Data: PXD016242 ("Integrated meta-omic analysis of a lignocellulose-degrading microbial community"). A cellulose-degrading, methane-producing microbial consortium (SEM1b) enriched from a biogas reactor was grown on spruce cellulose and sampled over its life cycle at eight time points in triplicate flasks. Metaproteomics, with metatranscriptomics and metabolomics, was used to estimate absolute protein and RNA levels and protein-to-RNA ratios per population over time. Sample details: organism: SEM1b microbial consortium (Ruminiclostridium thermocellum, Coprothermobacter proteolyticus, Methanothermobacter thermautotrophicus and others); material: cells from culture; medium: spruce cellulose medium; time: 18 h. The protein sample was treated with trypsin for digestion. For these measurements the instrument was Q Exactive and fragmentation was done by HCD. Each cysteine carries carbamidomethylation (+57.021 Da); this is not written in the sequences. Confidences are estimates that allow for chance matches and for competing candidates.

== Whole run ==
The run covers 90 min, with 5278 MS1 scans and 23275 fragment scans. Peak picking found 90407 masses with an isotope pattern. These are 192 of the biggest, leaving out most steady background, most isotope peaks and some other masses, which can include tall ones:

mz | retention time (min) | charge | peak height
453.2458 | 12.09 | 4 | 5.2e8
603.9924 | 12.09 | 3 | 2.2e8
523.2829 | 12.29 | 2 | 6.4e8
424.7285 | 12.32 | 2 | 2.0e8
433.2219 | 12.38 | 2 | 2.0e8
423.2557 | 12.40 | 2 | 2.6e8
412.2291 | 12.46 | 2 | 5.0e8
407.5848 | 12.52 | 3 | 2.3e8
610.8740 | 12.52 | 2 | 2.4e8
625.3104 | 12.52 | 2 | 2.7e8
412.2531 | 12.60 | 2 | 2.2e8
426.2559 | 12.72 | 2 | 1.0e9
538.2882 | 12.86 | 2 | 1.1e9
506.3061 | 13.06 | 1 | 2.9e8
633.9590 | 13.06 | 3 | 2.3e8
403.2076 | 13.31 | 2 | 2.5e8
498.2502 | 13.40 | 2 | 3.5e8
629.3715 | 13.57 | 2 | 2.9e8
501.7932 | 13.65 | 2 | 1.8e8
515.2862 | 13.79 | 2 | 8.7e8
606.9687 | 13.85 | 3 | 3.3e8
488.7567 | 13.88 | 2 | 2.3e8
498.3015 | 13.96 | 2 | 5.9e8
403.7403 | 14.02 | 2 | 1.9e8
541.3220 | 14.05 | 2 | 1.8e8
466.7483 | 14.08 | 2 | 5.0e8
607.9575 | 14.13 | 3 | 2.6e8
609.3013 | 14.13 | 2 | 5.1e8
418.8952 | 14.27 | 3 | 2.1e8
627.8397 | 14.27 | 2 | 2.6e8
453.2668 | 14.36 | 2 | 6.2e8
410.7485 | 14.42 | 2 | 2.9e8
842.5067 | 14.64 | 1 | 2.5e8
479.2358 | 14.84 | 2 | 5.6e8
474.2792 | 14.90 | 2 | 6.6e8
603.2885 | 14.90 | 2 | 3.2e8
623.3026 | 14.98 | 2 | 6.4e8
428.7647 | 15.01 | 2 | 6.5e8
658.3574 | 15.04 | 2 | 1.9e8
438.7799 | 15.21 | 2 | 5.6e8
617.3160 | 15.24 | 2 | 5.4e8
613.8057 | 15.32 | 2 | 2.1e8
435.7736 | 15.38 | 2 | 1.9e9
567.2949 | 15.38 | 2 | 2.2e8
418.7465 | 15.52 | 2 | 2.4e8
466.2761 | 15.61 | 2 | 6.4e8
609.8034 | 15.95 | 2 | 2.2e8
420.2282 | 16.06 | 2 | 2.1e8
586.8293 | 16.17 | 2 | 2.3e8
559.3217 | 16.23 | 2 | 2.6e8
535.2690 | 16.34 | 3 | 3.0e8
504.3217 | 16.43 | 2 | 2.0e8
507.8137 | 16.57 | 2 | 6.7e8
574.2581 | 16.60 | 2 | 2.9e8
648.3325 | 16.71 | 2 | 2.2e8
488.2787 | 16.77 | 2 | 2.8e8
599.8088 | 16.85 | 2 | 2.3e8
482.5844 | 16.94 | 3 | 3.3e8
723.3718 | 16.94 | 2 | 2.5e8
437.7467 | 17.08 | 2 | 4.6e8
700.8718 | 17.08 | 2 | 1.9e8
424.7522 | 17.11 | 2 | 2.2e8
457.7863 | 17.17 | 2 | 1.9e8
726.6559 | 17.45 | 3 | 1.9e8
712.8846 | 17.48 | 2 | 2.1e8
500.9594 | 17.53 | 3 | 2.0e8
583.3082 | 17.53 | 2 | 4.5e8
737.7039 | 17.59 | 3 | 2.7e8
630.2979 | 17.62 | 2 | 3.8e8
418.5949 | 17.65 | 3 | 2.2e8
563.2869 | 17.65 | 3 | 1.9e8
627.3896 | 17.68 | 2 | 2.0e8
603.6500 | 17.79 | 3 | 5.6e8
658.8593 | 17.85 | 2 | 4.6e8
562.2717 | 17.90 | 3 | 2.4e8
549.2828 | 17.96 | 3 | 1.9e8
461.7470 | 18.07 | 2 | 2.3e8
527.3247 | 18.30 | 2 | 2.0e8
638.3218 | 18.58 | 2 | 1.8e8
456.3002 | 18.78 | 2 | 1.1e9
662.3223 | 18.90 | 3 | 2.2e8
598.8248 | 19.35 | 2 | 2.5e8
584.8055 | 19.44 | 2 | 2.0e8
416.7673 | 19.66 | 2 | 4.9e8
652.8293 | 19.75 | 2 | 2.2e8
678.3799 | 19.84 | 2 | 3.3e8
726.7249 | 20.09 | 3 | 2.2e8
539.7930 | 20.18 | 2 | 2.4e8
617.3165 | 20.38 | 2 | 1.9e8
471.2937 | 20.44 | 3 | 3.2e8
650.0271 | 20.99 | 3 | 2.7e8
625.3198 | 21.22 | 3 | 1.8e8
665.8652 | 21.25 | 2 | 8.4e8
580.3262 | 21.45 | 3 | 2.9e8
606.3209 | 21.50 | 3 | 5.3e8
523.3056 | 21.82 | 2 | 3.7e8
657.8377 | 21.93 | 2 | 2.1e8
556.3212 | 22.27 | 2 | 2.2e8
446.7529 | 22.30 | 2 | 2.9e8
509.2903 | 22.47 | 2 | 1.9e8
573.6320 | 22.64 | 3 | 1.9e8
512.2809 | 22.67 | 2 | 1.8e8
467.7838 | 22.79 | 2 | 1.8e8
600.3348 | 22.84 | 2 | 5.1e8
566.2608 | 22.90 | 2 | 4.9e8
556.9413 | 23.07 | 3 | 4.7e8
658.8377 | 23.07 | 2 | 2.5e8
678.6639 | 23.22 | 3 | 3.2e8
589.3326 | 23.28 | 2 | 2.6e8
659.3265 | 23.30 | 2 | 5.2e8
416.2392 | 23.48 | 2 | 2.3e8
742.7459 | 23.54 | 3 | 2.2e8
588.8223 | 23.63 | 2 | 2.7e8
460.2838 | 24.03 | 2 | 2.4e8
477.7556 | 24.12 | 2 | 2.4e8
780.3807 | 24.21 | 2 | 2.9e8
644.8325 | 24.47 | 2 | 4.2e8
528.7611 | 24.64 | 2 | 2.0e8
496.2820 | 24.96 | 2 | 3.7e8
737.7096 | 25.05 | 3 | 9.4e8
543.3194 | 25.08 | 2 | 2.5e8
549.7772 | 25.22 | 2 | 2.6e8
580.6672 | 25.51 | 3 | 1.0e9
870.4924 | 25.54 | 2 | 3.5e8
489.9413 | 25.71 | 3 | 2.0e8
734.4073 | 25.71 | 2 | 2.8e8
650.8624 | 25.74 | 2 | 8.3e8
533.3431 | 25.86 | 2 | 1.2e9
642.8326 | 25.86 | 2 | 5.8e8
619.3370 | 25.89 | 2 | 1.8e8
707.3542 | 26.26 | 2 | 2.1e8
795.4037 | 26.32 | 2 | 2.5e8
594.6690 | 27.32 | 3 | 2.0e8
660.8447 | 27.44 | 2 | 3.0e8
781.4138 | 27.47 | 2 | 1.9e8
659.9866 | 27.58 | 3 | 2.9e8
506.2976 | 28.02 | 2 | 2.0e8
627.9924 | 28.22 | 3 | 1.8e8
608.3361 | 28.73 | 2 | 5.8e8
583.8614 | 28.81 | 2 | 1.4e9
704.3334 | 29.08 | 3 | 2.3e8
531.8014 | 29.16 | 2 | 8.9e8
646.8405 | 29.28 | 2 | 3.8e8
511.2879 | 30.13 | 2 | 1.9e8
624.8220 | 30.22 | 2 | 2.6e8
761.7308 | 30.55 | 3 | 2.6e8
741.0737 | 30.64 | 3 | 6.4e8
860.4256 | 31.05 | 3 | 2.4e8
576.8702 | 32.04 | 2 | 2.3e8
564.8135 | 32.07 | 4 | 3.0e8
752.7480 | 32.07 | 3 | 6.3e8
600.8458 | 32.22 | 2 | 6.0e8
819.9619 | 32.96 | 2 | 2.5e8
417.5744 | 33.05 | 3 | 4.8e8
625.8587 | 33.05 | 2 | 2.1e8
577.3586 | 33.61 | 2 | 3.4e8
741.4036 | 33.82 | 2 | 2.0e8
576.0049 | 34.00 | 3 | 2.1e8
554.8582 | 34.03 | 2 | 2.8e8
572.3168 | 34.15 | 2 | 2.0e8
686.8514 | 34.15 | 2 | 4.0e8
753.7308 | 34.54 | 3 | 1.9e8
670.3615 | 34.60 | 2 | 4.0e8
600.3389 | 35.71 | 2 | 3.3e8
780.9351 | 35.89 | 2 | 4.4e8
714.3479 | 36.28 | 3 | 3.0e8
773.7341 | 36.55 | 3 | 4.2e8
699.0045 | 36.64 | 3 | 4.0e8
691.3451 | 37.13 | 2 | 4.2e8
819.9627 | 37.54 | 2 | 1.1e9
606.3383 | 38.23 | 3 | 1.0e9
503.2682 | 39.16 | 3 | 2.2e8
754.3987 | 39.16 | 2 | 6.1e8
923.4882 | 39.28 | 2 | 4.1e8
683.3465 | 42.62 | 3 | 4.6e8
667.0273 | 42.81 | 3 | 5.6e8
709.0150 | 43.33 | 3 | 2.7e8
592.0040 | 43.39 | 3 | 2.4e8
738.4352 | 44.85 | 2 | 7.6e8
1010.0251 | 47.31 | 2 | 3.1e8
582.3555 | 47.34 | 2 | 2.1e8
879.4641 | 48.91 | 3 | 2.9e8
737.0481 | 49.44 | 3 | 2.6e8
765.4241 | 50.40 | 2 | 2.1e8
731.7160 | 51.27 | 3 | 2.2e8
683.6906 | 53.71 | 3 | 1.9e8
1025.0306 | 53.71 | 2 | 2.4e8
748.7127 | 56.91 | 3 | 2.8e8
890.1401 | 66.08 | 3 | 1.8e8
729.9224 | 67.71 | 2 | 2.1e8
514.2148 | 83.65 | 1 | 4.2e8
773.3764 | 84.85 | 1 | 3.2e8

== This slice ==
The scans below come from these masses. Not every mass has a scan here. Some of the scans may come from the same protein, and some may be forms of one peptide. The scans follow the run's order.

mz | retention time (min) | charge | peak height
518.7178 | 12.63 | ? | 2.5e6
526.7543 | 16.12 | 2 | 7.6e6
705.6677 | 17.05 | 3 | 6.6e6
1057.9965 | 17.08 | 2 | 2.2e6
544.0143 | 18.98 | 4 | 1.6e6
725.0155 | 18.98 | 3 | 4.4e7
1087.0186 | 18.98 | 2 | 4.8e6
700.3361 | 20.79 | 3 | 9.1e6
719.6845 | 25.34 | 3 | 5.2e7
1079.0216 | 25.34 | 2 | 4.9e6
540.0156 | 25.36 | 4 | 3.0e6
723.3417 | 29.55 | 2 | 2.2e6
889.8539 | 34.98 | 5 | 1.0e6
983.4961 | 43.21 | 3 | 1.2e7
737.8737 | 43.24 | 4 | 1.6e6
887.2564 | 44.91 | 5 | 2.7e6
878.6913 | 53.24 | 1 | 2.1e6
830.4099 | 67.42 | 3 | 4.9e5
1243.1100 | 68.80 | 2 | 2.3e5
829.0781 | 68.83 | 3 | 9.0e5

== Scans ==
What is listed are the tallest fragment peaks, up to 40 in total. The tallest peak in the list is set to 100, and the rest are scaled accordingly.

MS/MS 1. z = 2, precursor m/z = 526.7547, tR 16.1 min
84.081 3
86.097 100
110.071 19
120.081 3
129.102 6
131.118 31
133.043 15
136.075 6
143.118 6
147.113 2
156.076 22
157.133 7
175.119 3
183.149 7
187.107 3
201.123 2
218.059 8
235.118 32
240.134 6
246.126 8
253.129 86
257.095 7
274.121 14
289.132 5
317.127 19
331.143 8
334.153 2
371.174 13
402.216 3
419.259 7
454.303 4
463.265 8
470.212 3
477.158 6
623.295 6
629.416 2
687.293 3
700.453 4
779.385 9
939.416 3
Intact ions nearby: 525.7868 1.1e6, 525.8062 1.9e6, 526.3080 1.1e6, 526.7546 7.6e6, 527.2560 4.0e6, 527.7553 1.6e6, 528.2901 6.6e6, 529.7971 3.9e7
Peptide: ICGVCPIPH
Posterior probability: 99%
Marked peaks: y1 +H = 156.08, y2 +P = 253.13, y4 +PI = 463.27, y5 +C = 623.30, y7 +GV = 779.39, y8 +C = 939.42, y8²⁺ = 470.21, b2 +IC = 274.12, b3 +G = 331.14, b6 +VCP = 687.29, y2-H2O = 235.12, a2 = 246.13, int(CG) = 218.06, int(CGV) = 317.13, int(CPI) = 371.17, int(CGVC) = 477.16, imm L/I = 86.10, imm H = 110.07, imm C(cam) = 133.04

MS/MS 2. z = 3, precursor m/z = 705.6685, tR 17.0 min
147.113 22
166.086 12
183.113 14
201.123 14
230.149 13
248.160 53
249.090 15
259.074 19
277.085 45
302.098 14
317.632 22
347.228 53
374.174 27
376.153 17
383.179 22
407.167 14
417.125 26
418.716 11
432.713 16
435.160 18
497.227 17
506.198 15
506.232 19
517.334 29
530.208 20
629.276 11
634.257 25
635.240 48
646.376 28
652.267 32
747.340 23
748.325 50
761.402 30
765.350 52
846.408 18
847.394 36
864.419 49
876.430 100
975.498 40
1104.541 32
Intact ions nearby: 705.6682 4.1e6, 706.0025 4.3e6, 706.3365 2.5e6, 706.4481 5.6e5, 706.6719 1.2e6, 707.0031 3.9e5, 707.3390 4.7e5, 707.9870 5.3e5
Peptide: QEGHAELVM(+15.99)EVDDEGIVTK
Posterior probability: 99%
Marked peaks: y1 +K = 147.11, y2 +T = 248.16, y3 +V = 347.23, y5 +GI = 517.33, y6 +E = 646.38, y7 +D = 761.40, y8 +D = 876.43, y9 +V = 975.50, y10 +E = 1104.54, b6 = 652.27, b7 +L = 765.35, b7²⁺ = 383.18, b8 +V = 864.42, b8²⁺ = 432.71, b9²⁺ +M(+15.99) = 506.23, y2-H2O = 230.15, b4-NH3 = 435.16, b5-NH3 = 506.20, b6-H2O = 634.26, b6-NH3 = 635.24, b6-H2O²⁺ = 317.63, b7-H2O = 747.34, b7-NH3 = 748.33, b7-H2O²⁺ = 374.17, b8-H2O = 846.41, b8-NH3 = 847.39, b9-H2O²⁺ = 497.23, int(VT-H2O) = 183.11, int(VT) = 201.12, int(M(+15.99)E-CO) = 249.09, int(M(+15.99)E-H2O) = 259.07, int(M(+15.99)E) = 277.09, int(DEG) = 302.10, int(VM(+15.99)E) = 376.15, int(DDEG) = 417.13

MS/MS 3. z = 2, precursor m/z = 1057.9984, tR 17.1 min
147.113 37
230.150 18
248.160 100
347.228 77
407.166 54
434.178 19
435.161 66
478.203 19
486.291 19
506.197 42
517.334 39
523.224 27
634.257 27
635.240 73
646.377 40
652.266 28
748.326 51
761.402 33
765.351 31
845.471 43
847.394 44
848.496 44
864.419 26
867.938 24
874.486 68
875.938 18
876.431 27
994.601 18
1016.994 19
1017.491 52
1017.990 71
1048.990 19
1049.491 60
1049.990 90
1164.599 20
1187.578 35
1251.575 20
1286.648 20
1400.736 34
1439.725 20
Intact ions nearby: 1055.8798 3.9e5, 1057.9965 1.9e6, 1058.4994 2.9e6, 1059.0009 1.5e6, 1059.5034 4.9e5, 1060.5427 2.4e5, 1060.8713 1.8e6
Same neutral mass as scan 2, in a different charge state and at about the same time. Shared peaks include that scan's b8, y1, y2, y3, y5, y6, y7 and y8.
Peptide: QEGHAELVM(+15.99)EVDDEGIVTK
Posterior probability: 99%
Marked peaks: y1 +K = 147.11, y2 +T = 248.16, y3 +V = 347.23, y5 +GI = 517.33, y6 +E = 646.38, y7 +D = 761.40, y8 +D = 876.43, y11 +M(+15.99)EV = 1251.58, b5 = 523.22, b6 +E = 652.27, b7 +L = 765.35, b8 +V = 864.42, y2-H2O = 230.15, y11-CH4SO = 1187.58, y12-CH4SO = 1286.65, b4-H2O = 434.18, b4-NH3 = 435.16, b5-NH3 = 506.20, b6-H2O = 634.26, b6-NH3 = 635.24, b7-NH3 = 748.33, b8-NH3 = 847.39, parent-H2O²⁺ = 1048.99, parent-NH3²⁺ = 1049.49, parent-NH3²⁺ iso1 = 1049.99

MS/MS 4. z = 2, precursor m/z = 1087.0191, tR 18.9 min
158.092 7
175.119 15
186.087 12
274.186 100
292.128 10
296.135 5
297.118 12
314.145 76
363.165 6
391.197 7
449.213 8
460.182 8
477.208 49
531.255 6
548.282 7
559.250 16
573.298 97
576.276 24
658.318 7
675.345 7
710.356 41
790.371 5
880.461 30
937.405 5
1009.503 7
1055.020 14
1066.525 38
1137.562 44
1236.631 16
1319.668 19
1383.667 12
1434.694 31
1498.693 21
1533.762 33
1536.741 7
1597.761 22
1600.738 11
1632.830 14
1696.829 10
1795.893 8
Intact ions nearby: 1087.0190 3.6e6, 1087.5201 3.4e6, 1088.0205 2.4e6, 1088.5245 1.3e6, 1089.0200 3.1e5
Peptide: NAQYVVDM(+15.99)VAGEGIHPSDVR
Posterior probability: 99%
Marked peaks: y1 +R = 175.12, y2 +V = 274.19, y5 +PSD = 573.30, y6 +H = 710.36, y8 +GI = 880.46, y9 +E = 1009.50, y10 +G = 1066.53, y11 +A = 1137.56, y12 +V = 1236.63, y13 +M(+15.99) = 1383.67, y14 +D = 1498.69, y15 +V = 1597.76, y16 +V = 1696.83, b2 +NA = 186.09, b3 +Q = 314.15, b4 +Y = 477.21, b5 +V = 576.28, b6 +V = 675.35, b7 +D = 790.37, b8 +M(+15.99) = 937.41, b15 = 1600.74, y13-CH4SO = 1319.67, y14-CH4SO = 1434.69, y15-CH4SO = 1533.76, y16-CH4SO = 1632.83, y17-CH4SO = 1795.89, b3-H2O = 296.14, b3-NH3 = 297.12, b4-NH3 = 460.18, b5-NH3 = 559.25, b6-NH3 = 658.32, b15-CH4SO = 1536.74, a2 = 158.09, a4 = 449.21, a5 = 548.28, parent-CH4SO²⁺ = 1055.02, int(QY) = 292.13, int(AQY) = 363.17, int(QYV) = 391.20

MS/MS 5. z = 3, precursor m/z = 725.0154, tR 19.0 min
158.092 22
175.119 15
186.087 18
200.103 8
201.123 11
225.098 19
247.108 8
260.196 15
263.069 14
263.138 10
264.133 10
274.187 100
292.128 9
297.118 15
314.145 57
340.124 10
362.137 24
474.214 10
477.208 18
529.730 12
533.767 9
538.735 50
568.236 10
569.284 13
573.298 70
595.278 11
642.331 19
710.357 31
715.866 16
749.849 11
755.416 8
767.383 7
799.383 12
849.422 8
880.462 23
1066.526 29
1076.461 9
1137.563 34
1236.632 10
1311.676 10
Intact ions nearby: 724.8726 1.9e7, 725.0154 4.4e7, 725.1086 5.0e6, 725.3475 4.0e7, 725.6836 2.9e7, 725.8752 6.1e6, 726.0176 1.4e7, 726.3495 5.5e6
Same neutral mass as scan 4, at another charge and at about the same time. The peaks in common include scan 4's y1, y2, y5, y6, y8, y10, y11 and y12.
Peptide: NAQYVVDM(+15.99)VAGEGIHPSDVR
Posterior probability: 99%
Marked peaks: y1 +R = 175.12, y2 +V = 274.19, y5 +PSD = 573.30, y6 +H = 710.36, y8 +GI = 880.46, y10 +GE = 1066.53, y10²⁺ = 533.77, y11 +A = 1137.56, y11²⁺ = 569.28, y12 +V = 1236.63, y14²⁺ +DM(+15.99) = 749.85, y15²⁺ +V = 799.38, b2 +NA = 186.09, b3 +Q = 314.15, b4 +Y = 477.21, y15-CH4SO²⁺ = 767.38, b3-NH3 = 297.12, a2 = 158.09, int(AQ) = 200.10, int(DM(+15.99)) = 263.07, int(YV) = 263.14, int(QY-CO) = 264.13, int(QY) = 292.13, int(VDM(+15.99)) = 362.14

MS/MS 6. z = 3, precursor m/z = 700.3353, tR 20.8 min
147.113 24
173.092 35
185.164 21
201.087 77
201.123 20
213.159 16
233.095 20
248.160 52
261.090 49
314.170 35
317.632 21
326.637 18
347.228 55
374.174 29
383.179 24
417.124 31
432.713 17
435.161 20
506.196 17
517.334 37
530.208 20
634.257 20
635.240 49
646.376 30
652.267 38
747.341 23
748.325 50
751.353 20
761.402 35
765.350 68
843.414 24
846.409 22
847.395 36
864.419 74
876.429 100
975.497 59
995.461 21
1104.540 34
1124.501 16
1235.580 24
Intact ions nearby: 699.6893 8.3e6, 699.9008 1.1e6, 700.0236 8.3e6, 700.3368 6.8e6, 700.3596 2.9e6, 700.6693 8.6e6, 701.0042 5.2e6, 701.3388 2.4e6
Against scan 3, the neutral mass is about 16.00 Da lighter. The peaks in common include that scan's b8, y1, y2, y3, y5, y6, y7 and y8. Shifted by that mass: that scan's y11 to 1235.58.
Peptide: QEGHAELVMEVDDEGIVTK
Posterior probability: 99%
Marked peaks: y1 +K = 147.11, y2 +T = 248.16, y3 +V = 347.23, y5 +GI = 517.33, y6 +E = 646.38, y7 +D = 761.40, y8 +D = 876.43, y9 +V = 975.50, y10 +E = 1104.54, y11 +M = 1235.58, b6 = 652.27, b6²⁺ = 326.64, b7 +L = 765.35, b7²⁺ = 383.18, b8 +V = 864.42, b8²⁺ = 432.71, b9 +M = 995.46, b10 +E = 1124.50, b4-NH3 = 435.16, b5-NH3 = 506.20, b6-H2O = 634.26, b6-NH3 = 635.24, b6-H2O²⁺ = 317.63, b7-H2O = 747.34, b7-NH3 = 748.33, b7-H2O²⁺ = 374.17, b8-H2O = 846.41, b8-NH3 = 847.40, int(AE-CO) = 173.09, int(LV-CO) = 185.16, int(AE) = 201.09, int(VT) = 201.12, int(LV) = 213.16, int(ME-CO) = 233.10, int(ME) = 261.09, int(AEL) = 314.17, int(DDEG) = 417.12

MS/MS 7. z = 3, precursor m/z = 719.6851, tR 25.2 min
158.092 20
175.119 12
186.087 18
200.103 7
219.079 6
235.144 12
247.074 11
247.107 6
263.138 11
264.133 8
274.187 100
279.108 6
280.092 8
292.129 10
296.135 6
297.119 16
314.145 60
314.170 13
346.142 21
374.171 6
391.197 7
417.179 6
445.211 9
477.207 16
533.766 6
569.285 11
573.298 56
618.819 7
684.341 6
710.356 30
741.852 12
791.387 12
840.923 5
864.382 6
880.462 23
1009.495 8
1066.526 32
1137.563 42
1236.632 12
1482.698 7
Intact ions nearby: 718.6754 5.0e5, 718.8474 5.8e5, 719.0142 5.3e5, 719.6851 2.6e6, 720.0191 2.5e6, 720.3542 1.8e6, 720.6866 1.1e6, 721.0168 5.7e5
Compared with scan 4, this peptide measures about 15.99 Da lighter. The peaks in common include that scan's y2, y5, y6, y8, y9, y10, y11 and y12. Moved by the same mass: scan 4's y14 to 1482.70.
Peptide: NAQYVVDMVAGEGIHPSDVR
Posterior probability: 99%
Marked peaks: y1 +R = 175.12, y2 +V = 274.19, y5 +PSD = 573.30, y6 +H = 710.36, y8 +GI = 880.46, y9 +E = 1009.50, y10 +G = 1066.53, y10²⁺ = 533.77, y11 +A = 1137.56, y11²⁺ = 569.29, y12 +V = 1236.63, y12²⁺ = 618.82, y13²⁺ +M = 684.34, y14 +D = 1482.70, y14²⁺ = 741.85, y15²⁺ +V = 791.39, y16²⁺ +V = 840.92, b2 +NA = 186.09, b3 +Q = 314.15, b4 +Y = 477.21, b3-H2O = 296.14, b3-NH3 = 297.12, a2 = 158.09, int(AQ) = 200.10, int(DM-CO) = 219.08, int(YV-CO) = 235.14, int(DM) = 247.07, int(YV) = 263.14, int(QY-CO) = 264.13, int(QY) = 292.13, int(VVD) = 314.17, int(VDM) = 346.14, int(QYV) = 391.20, int(DMVA) = 417.18, int(VVDM) = 445.21

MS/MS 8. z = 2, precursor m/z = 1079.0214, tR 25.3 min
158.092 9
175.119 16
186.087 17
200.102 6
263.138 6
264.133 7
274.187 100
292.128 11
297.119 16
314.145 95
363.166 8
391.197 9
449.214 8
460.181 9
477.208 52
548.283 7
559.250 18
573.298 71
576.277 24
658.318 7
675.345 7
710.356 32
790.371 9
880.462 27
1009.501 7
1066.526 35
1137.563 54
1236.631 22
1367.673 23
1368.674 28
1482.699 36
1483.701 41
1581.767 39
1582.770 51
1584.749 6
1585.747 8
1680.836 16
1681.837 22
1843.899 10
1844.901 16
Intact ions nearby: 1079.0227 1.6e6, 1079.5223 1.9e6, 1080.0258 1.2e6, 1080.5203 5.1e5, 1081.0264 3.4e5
The same neutral mass as scan 7, at another charge and at about the same time. The peaks in common include scan 7's y5, y6, y8, y9, y10, y11, y12 and y14.
Peptide: NAQYVVDMVAGEGIHPSDVR
Posterior probability: 99%
Marked peaks: y1 +R = 175.12, y2 +V = 274.19, y5 +PSD = 573.30, y6 +H = 710.36, y8 +GI = 880.46, y9 +E = 1009.50, y10 +G = 1066.53, y11 +A = 1137.56, y12 +V = 1236.63, y13 +M = 1367.67, y14 +D = 1482.70, y15 +V = 1581.77, y16 +V = 1680.84, y17 +Y = 1843.90, b2 +NA = 186.09, b3 +Q = 314.15, b4 +Y = 477.21, b5 +V = 576.28, b6 +V = 675.35, b7 +D = 790.37, b15 = 1584.75, b3-NH3 = 297.12, b4-NH3 = 460.18, b5-NH3 = 559.25, b6-NH3 = 658.32, a2 = 158.09, a4 = 449.21, a5 = 548.28, int(AQ) = 200.10, int(YV) = 263.14, int(QY-CO) = 264.13, int(QY) = 292.13, int(AQY) = 363.17, int(QYV) = 391.20, y13 iso1 = 1368.67, y14 iso1 = 1483.70, y15 iso1 = 1582.77, b15 iso1 = 1585.75, y16 iso1 = 1681.84, y17 iso1 = 1844.90

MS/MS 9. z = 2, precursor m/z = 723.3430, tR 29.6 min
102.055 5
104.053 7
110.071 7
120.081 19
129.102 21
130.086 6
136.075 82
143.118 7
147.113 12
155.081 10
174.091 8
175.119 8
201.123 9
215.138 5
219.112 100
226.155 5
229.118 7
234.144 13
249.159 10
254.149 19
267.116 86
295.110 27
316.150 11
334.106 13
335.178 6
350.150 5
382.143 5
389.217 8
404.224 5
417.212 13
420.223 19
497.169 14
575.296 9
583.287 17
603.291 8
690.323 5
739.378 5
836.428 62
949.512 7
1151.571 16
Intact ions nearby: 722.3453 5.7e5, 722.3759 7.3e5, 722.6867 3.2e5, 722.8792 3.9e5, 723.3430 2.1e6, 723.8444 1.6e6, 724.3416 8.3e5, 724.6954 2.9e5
Peptide: YMSDIPGVYWSK
Posterior probability: 99%
Marked peaks: y1 +K = 147.11, y2 +S = 234.14, y3 +W = 420.22, y4 +Y = 583.29, y6 +GV = 739.38, y7 +P = 836.43, y8 +I = 949.51, y10 +SD = 1151.57, b2 +YM = 295.11, b3 +S = 382.14, b4 +D = 497.17, y1-H2O = 129.10, y1-NH3 = 130.09, a2 = 267.12, int(PG) = 155.08, int(DI-CO) = 201.12, int(DI) = 229.12, int(PGV) = 254.15, int(SDI) = 316.15, int(MSD) = 334.11, int(YW) = 350.15, int(PGVY) = 417.21, int(PGVYW) = 603.29, int(PGVYWS) = 690.32, imm M = 104.05, imm Y = 136.08

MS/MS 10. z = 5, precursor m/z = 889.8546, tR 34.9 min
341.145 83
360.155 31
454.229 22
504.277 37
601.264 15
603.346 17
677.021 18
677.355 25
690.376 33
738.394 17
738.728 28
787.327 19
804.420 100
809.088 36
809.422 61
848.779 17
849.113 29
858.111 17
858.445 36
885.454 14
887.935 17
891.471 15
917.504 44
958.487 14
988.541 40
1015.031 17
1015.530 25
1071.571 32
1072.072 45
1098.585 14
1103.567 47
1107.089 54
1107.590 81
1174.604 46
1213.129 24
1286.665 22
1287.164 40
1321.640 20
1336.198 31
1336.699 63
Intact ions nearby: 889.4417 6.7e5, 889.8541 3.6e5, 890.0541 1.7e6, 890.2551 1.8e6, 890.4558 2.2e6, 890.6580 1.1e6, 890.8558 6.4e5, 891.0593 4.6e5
Peptide: ELTLAAHHVNSHAIHHFLIAPDFVPENLM(+15.99)ADAINSVSEIR
Posterior probability: 90%
Marked peaks: y4 = 504.28, y5 +V = 603.35, y6 +S = 690.38, y7 +N = 804.42, y8 +I = 917.50, y9 +A = 988.54, y10 +D = 1103.57, y11 +A = 1174.60, y12 +M(+15.99) = 1321.64, y16²⁺ = 887.94, b17²⁺ = 958.49, b18²⁺ +L = 1015.03, b18³⁺ = 677.02, b19²⁺ +I = 1071.57, b20²⁺ +A = 1107.09, b20³⁺ = 738.39, b22²⁺ +PD = 1213.13, b22³⁺ = 809.09, b23²⁺ +F = 1286.67, b23³⁺ = 858.11, b24²⁺ +V = 1336.20, b20-NH3²⁺ = 1098.59, int(PEN) = 341.15, int(PDF) = 360.16, int(PENL) = 454.23, int(PENLM(+15.99)) = 601.26, b18³⁺ iso1 = 677.36, b20³⁺ iso1 = 738.73, b22³⁺ iso1 = 809.42, b23³⁺ iso1 = 858.45, b18²⁺ iso1 = 1015.53, b19²⁺ iso1 = 1072.07, b20²⁺ iso1 = 1107.59, b23²⁺ iso1 = 1287.16, b24²⁺ iso1 = 1336.70

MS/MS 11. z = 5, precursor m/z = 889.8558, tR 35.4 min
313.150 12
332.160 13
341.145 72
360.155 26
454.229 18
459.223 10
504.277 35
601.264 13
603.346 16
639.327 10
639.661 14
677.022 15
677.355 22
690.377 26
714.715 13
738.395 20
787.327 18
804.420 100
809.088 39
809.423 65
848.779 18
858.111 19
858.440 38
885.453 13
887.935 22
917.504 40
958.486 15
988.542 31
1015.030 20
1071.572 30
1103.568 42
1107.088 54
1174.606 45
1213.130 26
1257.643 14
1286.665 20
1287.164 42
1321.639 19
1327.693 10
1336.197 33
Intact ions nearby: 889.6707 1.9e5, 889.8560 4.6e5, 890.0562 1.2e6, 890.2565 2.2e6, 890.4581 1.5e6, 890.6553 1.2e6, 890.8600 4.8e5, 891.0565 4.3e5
Same precursor as scan 10 and at about the same time. The peaks in common include that scan's y6, y7, y8, y9, y10, y11, y12 and y16²⁺.
Peptide: ELTLAAHHVNSHAIHHFLIAPDFVPENLM(+15.99)ADAINSVSEIR
Posterior probability: 90%
Marked peaks: y4 = 504.28, y5 +V = 603.35, y6 +S = 690.38, y7 +N = 804.42, y8 +I = 917.50, y9 +A = 988.54, y10 +D = 1103.57, y11 +A = 1174.61, y12 +M(+15.99) = 1321.64, y16²⁺ = 887.94, b17²⁺ = 958.49, b17³⁺ = 639.33, b18²⁺ +L = 1015.03, b18³⁺ = 677.02, b19²⁺ +I = 1071.57, b19³⁺ = 714.72, b20²⁺ +A = 1107.09, b20³⁺ = 738.40, b22²⁺ +PD = 1213.13, b22³⁺ = 809.09, b23²⁺ +F = 1286.67, b23³⁺ = 858.11, b24²⁺ +V = 1336.20, y12-CH4SO = 1257.64, b24-NH3²⁺ = 1327.69, int(PEN) = 341.15, int(PDF) = 360.16, int(PENL) = 454.23, int(PDFV) = 459.22, int(PENLM(+15.99)) = 601.26, b17³⁺ iso1 = 639.66, b18³⁺ iso1 = 677.36, b22³⁺ iso1 = 809.42, b23³⁺ iso1 = 858.44, b23²⁺ iso1 = 1287.16

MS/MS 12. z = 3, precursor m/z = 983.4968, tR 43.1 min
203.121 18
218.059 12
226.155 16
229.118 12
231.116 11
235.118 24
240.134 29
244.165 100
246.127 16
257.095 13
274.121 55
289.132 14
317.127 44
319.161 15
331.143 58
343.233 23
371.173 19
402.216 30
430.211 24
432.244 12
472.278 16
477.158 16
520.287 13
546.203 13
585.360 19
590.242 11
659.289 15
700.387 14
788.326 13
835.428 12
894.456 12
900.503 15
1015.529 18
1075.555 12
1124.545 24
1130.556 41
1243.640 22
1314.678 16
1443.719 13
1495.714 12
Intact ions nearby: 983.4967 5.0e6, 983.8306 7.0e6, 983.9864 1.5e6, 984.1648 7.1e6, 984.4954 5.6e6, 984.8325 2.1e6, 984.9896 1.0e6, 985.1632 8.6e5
Peptide: ICGVCPIPHTLASVEAIDDSLDIEVPK
Posterior probability: 99%
Marked peaks: y2 +PK = 244.17, y3 +V = 343.23, y4 +E = 472.28, y5 +I = 585.36, y6 +D = 700.39, y8 +SL = 900.50, y9 +D = 1015.53, y10 +D = 1130.56, y11 +I = 1243.64, y12 +A = 1314.68, y13 +E = 1443.72, b2 +IC = 274.12, b3 +G = 331.14, b4 +V = 430.21, b5 +C = 590.24, y2-H2O = 226.16, a2 = 246.13, a4 = 402.22, int(CG) = 218.06, int(VE) = 229.12, int(PH) = 235.12, int(CGV) = 317.13, int(CPI) = 371.17, int(CGVC) = 477.16, int(PHTLA) = 520.29
Apparently also in the isolation window: MVAGLEEITEGELYIGDK, charge 2, m/z 983.98; its peaks: b2 = 231.12, y3 = 319.16, y4 = 432.24, y8 = 894.46, y10 = 1124.55, y13 = 1495.71

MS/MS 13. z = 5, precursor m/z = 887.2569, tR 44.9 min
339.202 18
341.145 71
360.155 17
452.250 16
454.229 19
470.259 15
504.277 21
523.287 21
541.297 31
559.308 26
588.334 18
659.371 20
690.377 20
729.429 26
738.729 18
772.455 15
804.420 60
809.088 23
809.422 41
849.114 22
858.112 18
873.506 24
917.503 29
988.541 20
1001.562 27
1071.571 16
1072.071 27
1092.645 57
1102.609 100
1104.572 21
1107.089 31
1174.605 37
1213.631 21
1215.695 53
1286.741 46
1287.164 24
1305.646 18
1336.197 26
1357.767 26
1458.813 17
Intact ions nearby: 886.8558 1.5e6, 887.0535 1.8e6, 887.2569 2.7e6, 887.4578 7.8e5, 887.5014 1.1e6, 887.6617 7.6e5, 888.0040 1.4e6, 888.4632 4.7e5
Peptide: ELTLAAHHVNSHAIHHFLIAPDFVPENLMADAINSVSEIR as its M+3 isotope
Posterior probability: 75%
Alternative assignments: ELTLAAHHVNSHAIHHFLIAPDFVPEN(+0.98)LMADAINSVSEIR as its M+2 isotope, 15%
Marked peaks, taking the likeliest candidate: y4 = 504.28, y6 +SV = 690.38, y7 +N = 804.42, y8 +I = 917.50, y9 +A = 988.54, y11 +AD = 1174.61, y12 +M = 1305.65, b19²⁺ = 1071.57, b20²⁺ +A = 1107.09, b22³⁺ +PD = 809.09, b23³⁺ +F = 858.11, b24²⁺ +V = 1336.20, int(PEN) = 341.15, int(PDF) = 360.16, int(PENL) = 454.23, b22³⁺ iso1 = 809.42, b19²⁺ iso1 = 1072.07

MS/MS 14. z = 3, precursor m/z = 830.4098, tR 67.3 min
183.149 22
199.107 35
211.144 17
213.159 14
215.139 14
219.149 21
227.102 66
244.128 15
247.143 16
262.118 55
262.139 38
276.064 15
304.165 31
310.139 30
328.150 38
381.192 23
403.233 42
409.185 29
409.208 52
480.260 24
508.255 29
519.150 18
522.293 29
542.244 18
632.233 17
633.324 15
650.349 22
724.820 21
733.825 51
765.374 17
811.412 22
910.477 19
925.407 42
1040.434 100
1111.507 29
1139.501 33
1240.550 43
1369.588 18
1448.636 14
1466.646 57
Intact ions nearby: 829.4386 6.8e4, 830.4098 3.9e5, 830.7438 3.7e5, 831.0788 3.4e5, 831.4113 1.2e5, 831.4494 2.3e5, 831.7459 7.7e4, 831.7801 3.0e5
Peptide: GGFFVW(+3.99)LVLPETVDCDQLFDK
Posterior probability: 90%
Marked peaks: y2 +DK = 262.14, y3 +F = 409.21, y4 +L = 522.29, y5 +Q = 650.35, y6 +D = 765.37, y7 +C = 925.41, y8 +D = 1040.43, y9 +V = 1139.50, y10 +T = 1240.55, y11 +E = 1369.59, y12 +P = 1466.65, y12²⁺ = 733.83, b3 +GGF = 262.12, b4 +F = 409.19, b5 +V = 508.26, b7 +W(+3.99)L = 811.41, b8 +V = 910.48, y2-H2O = 244.13, y5-NH3 = 633.32, y12-H2O = 1448.64, y12-H2O²⁺ = 724.82, a4 = 381.19, a5 = 480.26, int(LP-CO) = 183.15, int(PE-CO) = 199.11, int(LP) = 211.14, int(LV) = 213.16, int(FV-CO) = 219.15, int(PE) = 227.10, int(FV) = 247.14, int(DC) = 276.06, int(W(+3.99)L) = 304.17, int(PET-H2O) = 310.14, int(PET) = 328.15, int(VW(+3.99)L) = 403.23, int(DCDQ) = 519.15, int(PETVD) = 542.24

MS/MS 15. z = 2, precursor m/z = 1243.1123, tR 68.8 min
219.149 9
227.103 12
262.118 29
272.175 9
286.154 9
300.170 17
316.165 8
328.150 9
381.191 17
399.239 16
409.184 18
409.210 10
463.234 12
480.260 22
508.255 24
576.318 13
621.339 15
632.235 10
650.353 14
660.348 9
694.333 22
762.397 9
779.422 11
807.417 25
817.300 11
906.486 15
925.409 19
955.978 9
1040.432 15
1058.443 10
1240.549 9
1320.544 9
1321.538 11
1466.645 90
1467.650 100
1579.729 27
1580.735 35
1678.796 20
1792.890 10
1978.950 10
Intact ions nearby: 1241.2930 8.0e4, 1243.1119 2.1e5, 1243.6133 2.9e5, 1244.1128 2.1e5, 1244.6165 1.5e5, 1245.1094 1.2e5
Compared with scan 14, this peptide measures about 4.00 Da lighter. Shared peaks include scan 14's b4, b5, y3, y5, y7, y8, y10 and y12. Shifted by that mass: scan 14's b7 to 807.42, b8 to 906.49.
Peptide: GGFFVWLVLPETVDCDQLFDK
Posterior probability: 99%
Marked peaks: y3 +FDK = 409.21, y5 +QL = 650.35, y7 +CD = 925.41, y8 +D = 1040.43, y10 +TV = 1240.55, y12 +PE = 1466.65, y13 +L = 1579.73, y14 +V = 1678.80, b3 +GGF = 262.12, b4 +F = 409.18, b5 +V = 508.26, b6 +W = 694.33, b7 +L = 807.42, b8 +V = 906.49, a4 = 381.19, a5 = 480.26, a7 = 779.42, int(PE) = 227.10, int(WL-CO) = 272.18, int(VW) = 286.15, int(WL) = 300.17, int(PET) = 328.15, int(VWL) = 399.24, y12 iso1 = 1467.65, y13 iso1 = 1580.74

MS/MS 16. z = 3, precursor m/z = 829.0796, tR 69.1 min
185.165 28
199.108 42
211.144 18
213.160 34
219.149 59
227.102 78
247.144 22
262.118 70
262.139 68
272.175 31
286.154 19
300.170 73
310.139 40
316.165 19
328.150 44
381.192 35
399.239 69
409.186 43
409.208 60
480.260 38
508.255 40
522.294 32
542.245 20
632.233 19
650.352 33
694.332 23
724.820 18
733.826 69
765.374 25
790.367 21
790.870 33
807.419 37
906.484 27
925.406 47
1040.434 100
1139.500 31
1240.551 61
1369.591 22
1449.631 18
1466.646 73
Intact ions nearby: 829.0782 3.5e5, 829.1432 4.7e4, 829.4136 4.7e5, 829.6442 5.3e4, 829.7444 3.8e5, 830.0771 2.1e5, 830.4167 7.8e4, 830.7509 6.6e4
The same neutral mass as scan 15, in a different charge state and at about the same time. Recurring here: scan 15's b7, b8, y3, y5, y7, y8, y10 and y12.
Peptide: GGFFVWLVLPETVDCDQLFDK
Posterior probability: 90%
Marked peaks: y2 +DK = 262.14, y3 +F = 409.21, y4 +L = 522.29, y5 +Q = 650.35, y6 +D = 765.37, y7 +C = 925.41, y8 +D = 1040.43, y9 +V = 1139.50, y10 +T = 1240.55, y11 +E = 1369.59, y12 +P = 1466.65, y12²⁺ = 733.83, y13²⁺ +L = 790.37, b3 +GGF = 262.12, b4 +F = 409.19, b5 +V = 508.26, b6 +W = 694.33, b7 +L = 807.42, b8 +V = 906.48, y12-H2O²⁺ = 724.82, a4 = 381.19, a5 = 480.26, int(LV-CO) = 185.17, int(PE-CO) = 199.11, int(LP) = 211.14, int(LV) = 213.16, int(FV-CO) = 219.15, int(PE) = 227.10, int(FV) = 247.14, int(WL-CO) = 272.18, int(VW) = 286.15, int(WL) = 300.17, int(PET-H2O) = 310.14, int(PET) = 328.15, int(VWL) = 399.24, int(PETVD) = 542.25, y13²⁺ iso1 = 790.87

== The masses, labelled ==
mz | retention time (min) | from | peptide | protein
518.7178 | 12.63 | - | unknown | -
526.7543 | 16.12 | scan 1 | ICGVCPIPH | frhA
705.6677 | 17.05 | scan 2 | QEGHAELVM(+15.99)EVDDEGIVTK | frhA
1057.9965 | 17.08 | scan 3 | QEGHAELVM(+15.99)EVDDEGIVTK | frhA
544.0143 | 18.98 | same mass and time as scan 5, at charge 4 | NAQYVVDM(+15.99)VAGEGIHPSDVR | frhA
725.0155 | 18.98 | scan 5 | NAQYVVDM(+15.99)VAGEGIHPSDVR | frhA
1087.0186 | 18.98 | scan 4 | NAQYVVDM(+15.99)VAGEGIHPSDVR | frhA
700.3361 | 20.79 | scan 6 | QEGHAELVMEVDDEGIVTK | frhA
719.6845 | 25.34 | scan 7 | NAQYVVDMVAGEGIHPSDVR | frhA
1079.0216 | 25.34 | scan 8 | NAQYVVDMVAGEGIHPSDVR | frhA
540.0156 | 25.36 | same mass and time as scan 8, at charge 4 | NAQYVVDMVAGEGIHPSDVR | frhA
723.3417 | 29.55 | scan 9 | YMSDIPGVYWSK | Aminotransferase, class I (B5Y814)
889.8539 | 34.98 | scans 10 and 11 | ELTLAAHHVNSHAIHHFLIAPDFVPENLM(+15.99)ADAINSVSEIR | frhA
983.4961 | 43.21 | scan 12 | ICGVCPIPHTLASVEAIDDSLDIEVPK | frhA
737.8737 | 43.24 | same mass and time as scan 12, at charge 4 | ICGVCPIPHTLASVEAIDDSLDIEVPK | frhA
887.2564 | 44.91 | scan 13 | ELTLAAHHVNSHAIHHFLIAPDFVPENLMADAINSVSEIR as its M+3 isotope (uncertain) | frhA
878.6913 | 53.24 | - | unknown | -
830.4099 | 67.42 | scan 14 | GGFFVW(+3.99)LVLPETVDCDQLFDK | Aminotransferase, class I (B5Y814)
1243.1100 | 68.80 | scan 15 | GGFFVWLVLPETVDCDQLFDK | Aminotransferase, class I (B5Y814)
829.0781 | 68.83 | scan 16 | GGFFVWLVLPETVDCDQLFDK | Aminotransferase, class I (B5Y814)

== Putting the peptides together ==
- Scans 1, 2, 3, 4, 5, 6, 7, 8, 10, 11, 12 and 13: 5 peptides of Coenzyme F420 hydrogenase subunit alpha (frhA, P19496, Methanothermobacter thermautotrophicus). These scans cover residues 13-31, 62-88, 95-134 and 136-155 of its 405 residues.
- Scans 9, 14, 15 and 16: 2 peptides of Aminotransferase, class I (COPRO5265_0556, B5Y814, Coprothermobacter proteolyticus). These scans cover residues 318-329 and 332-352 of its 406 residues.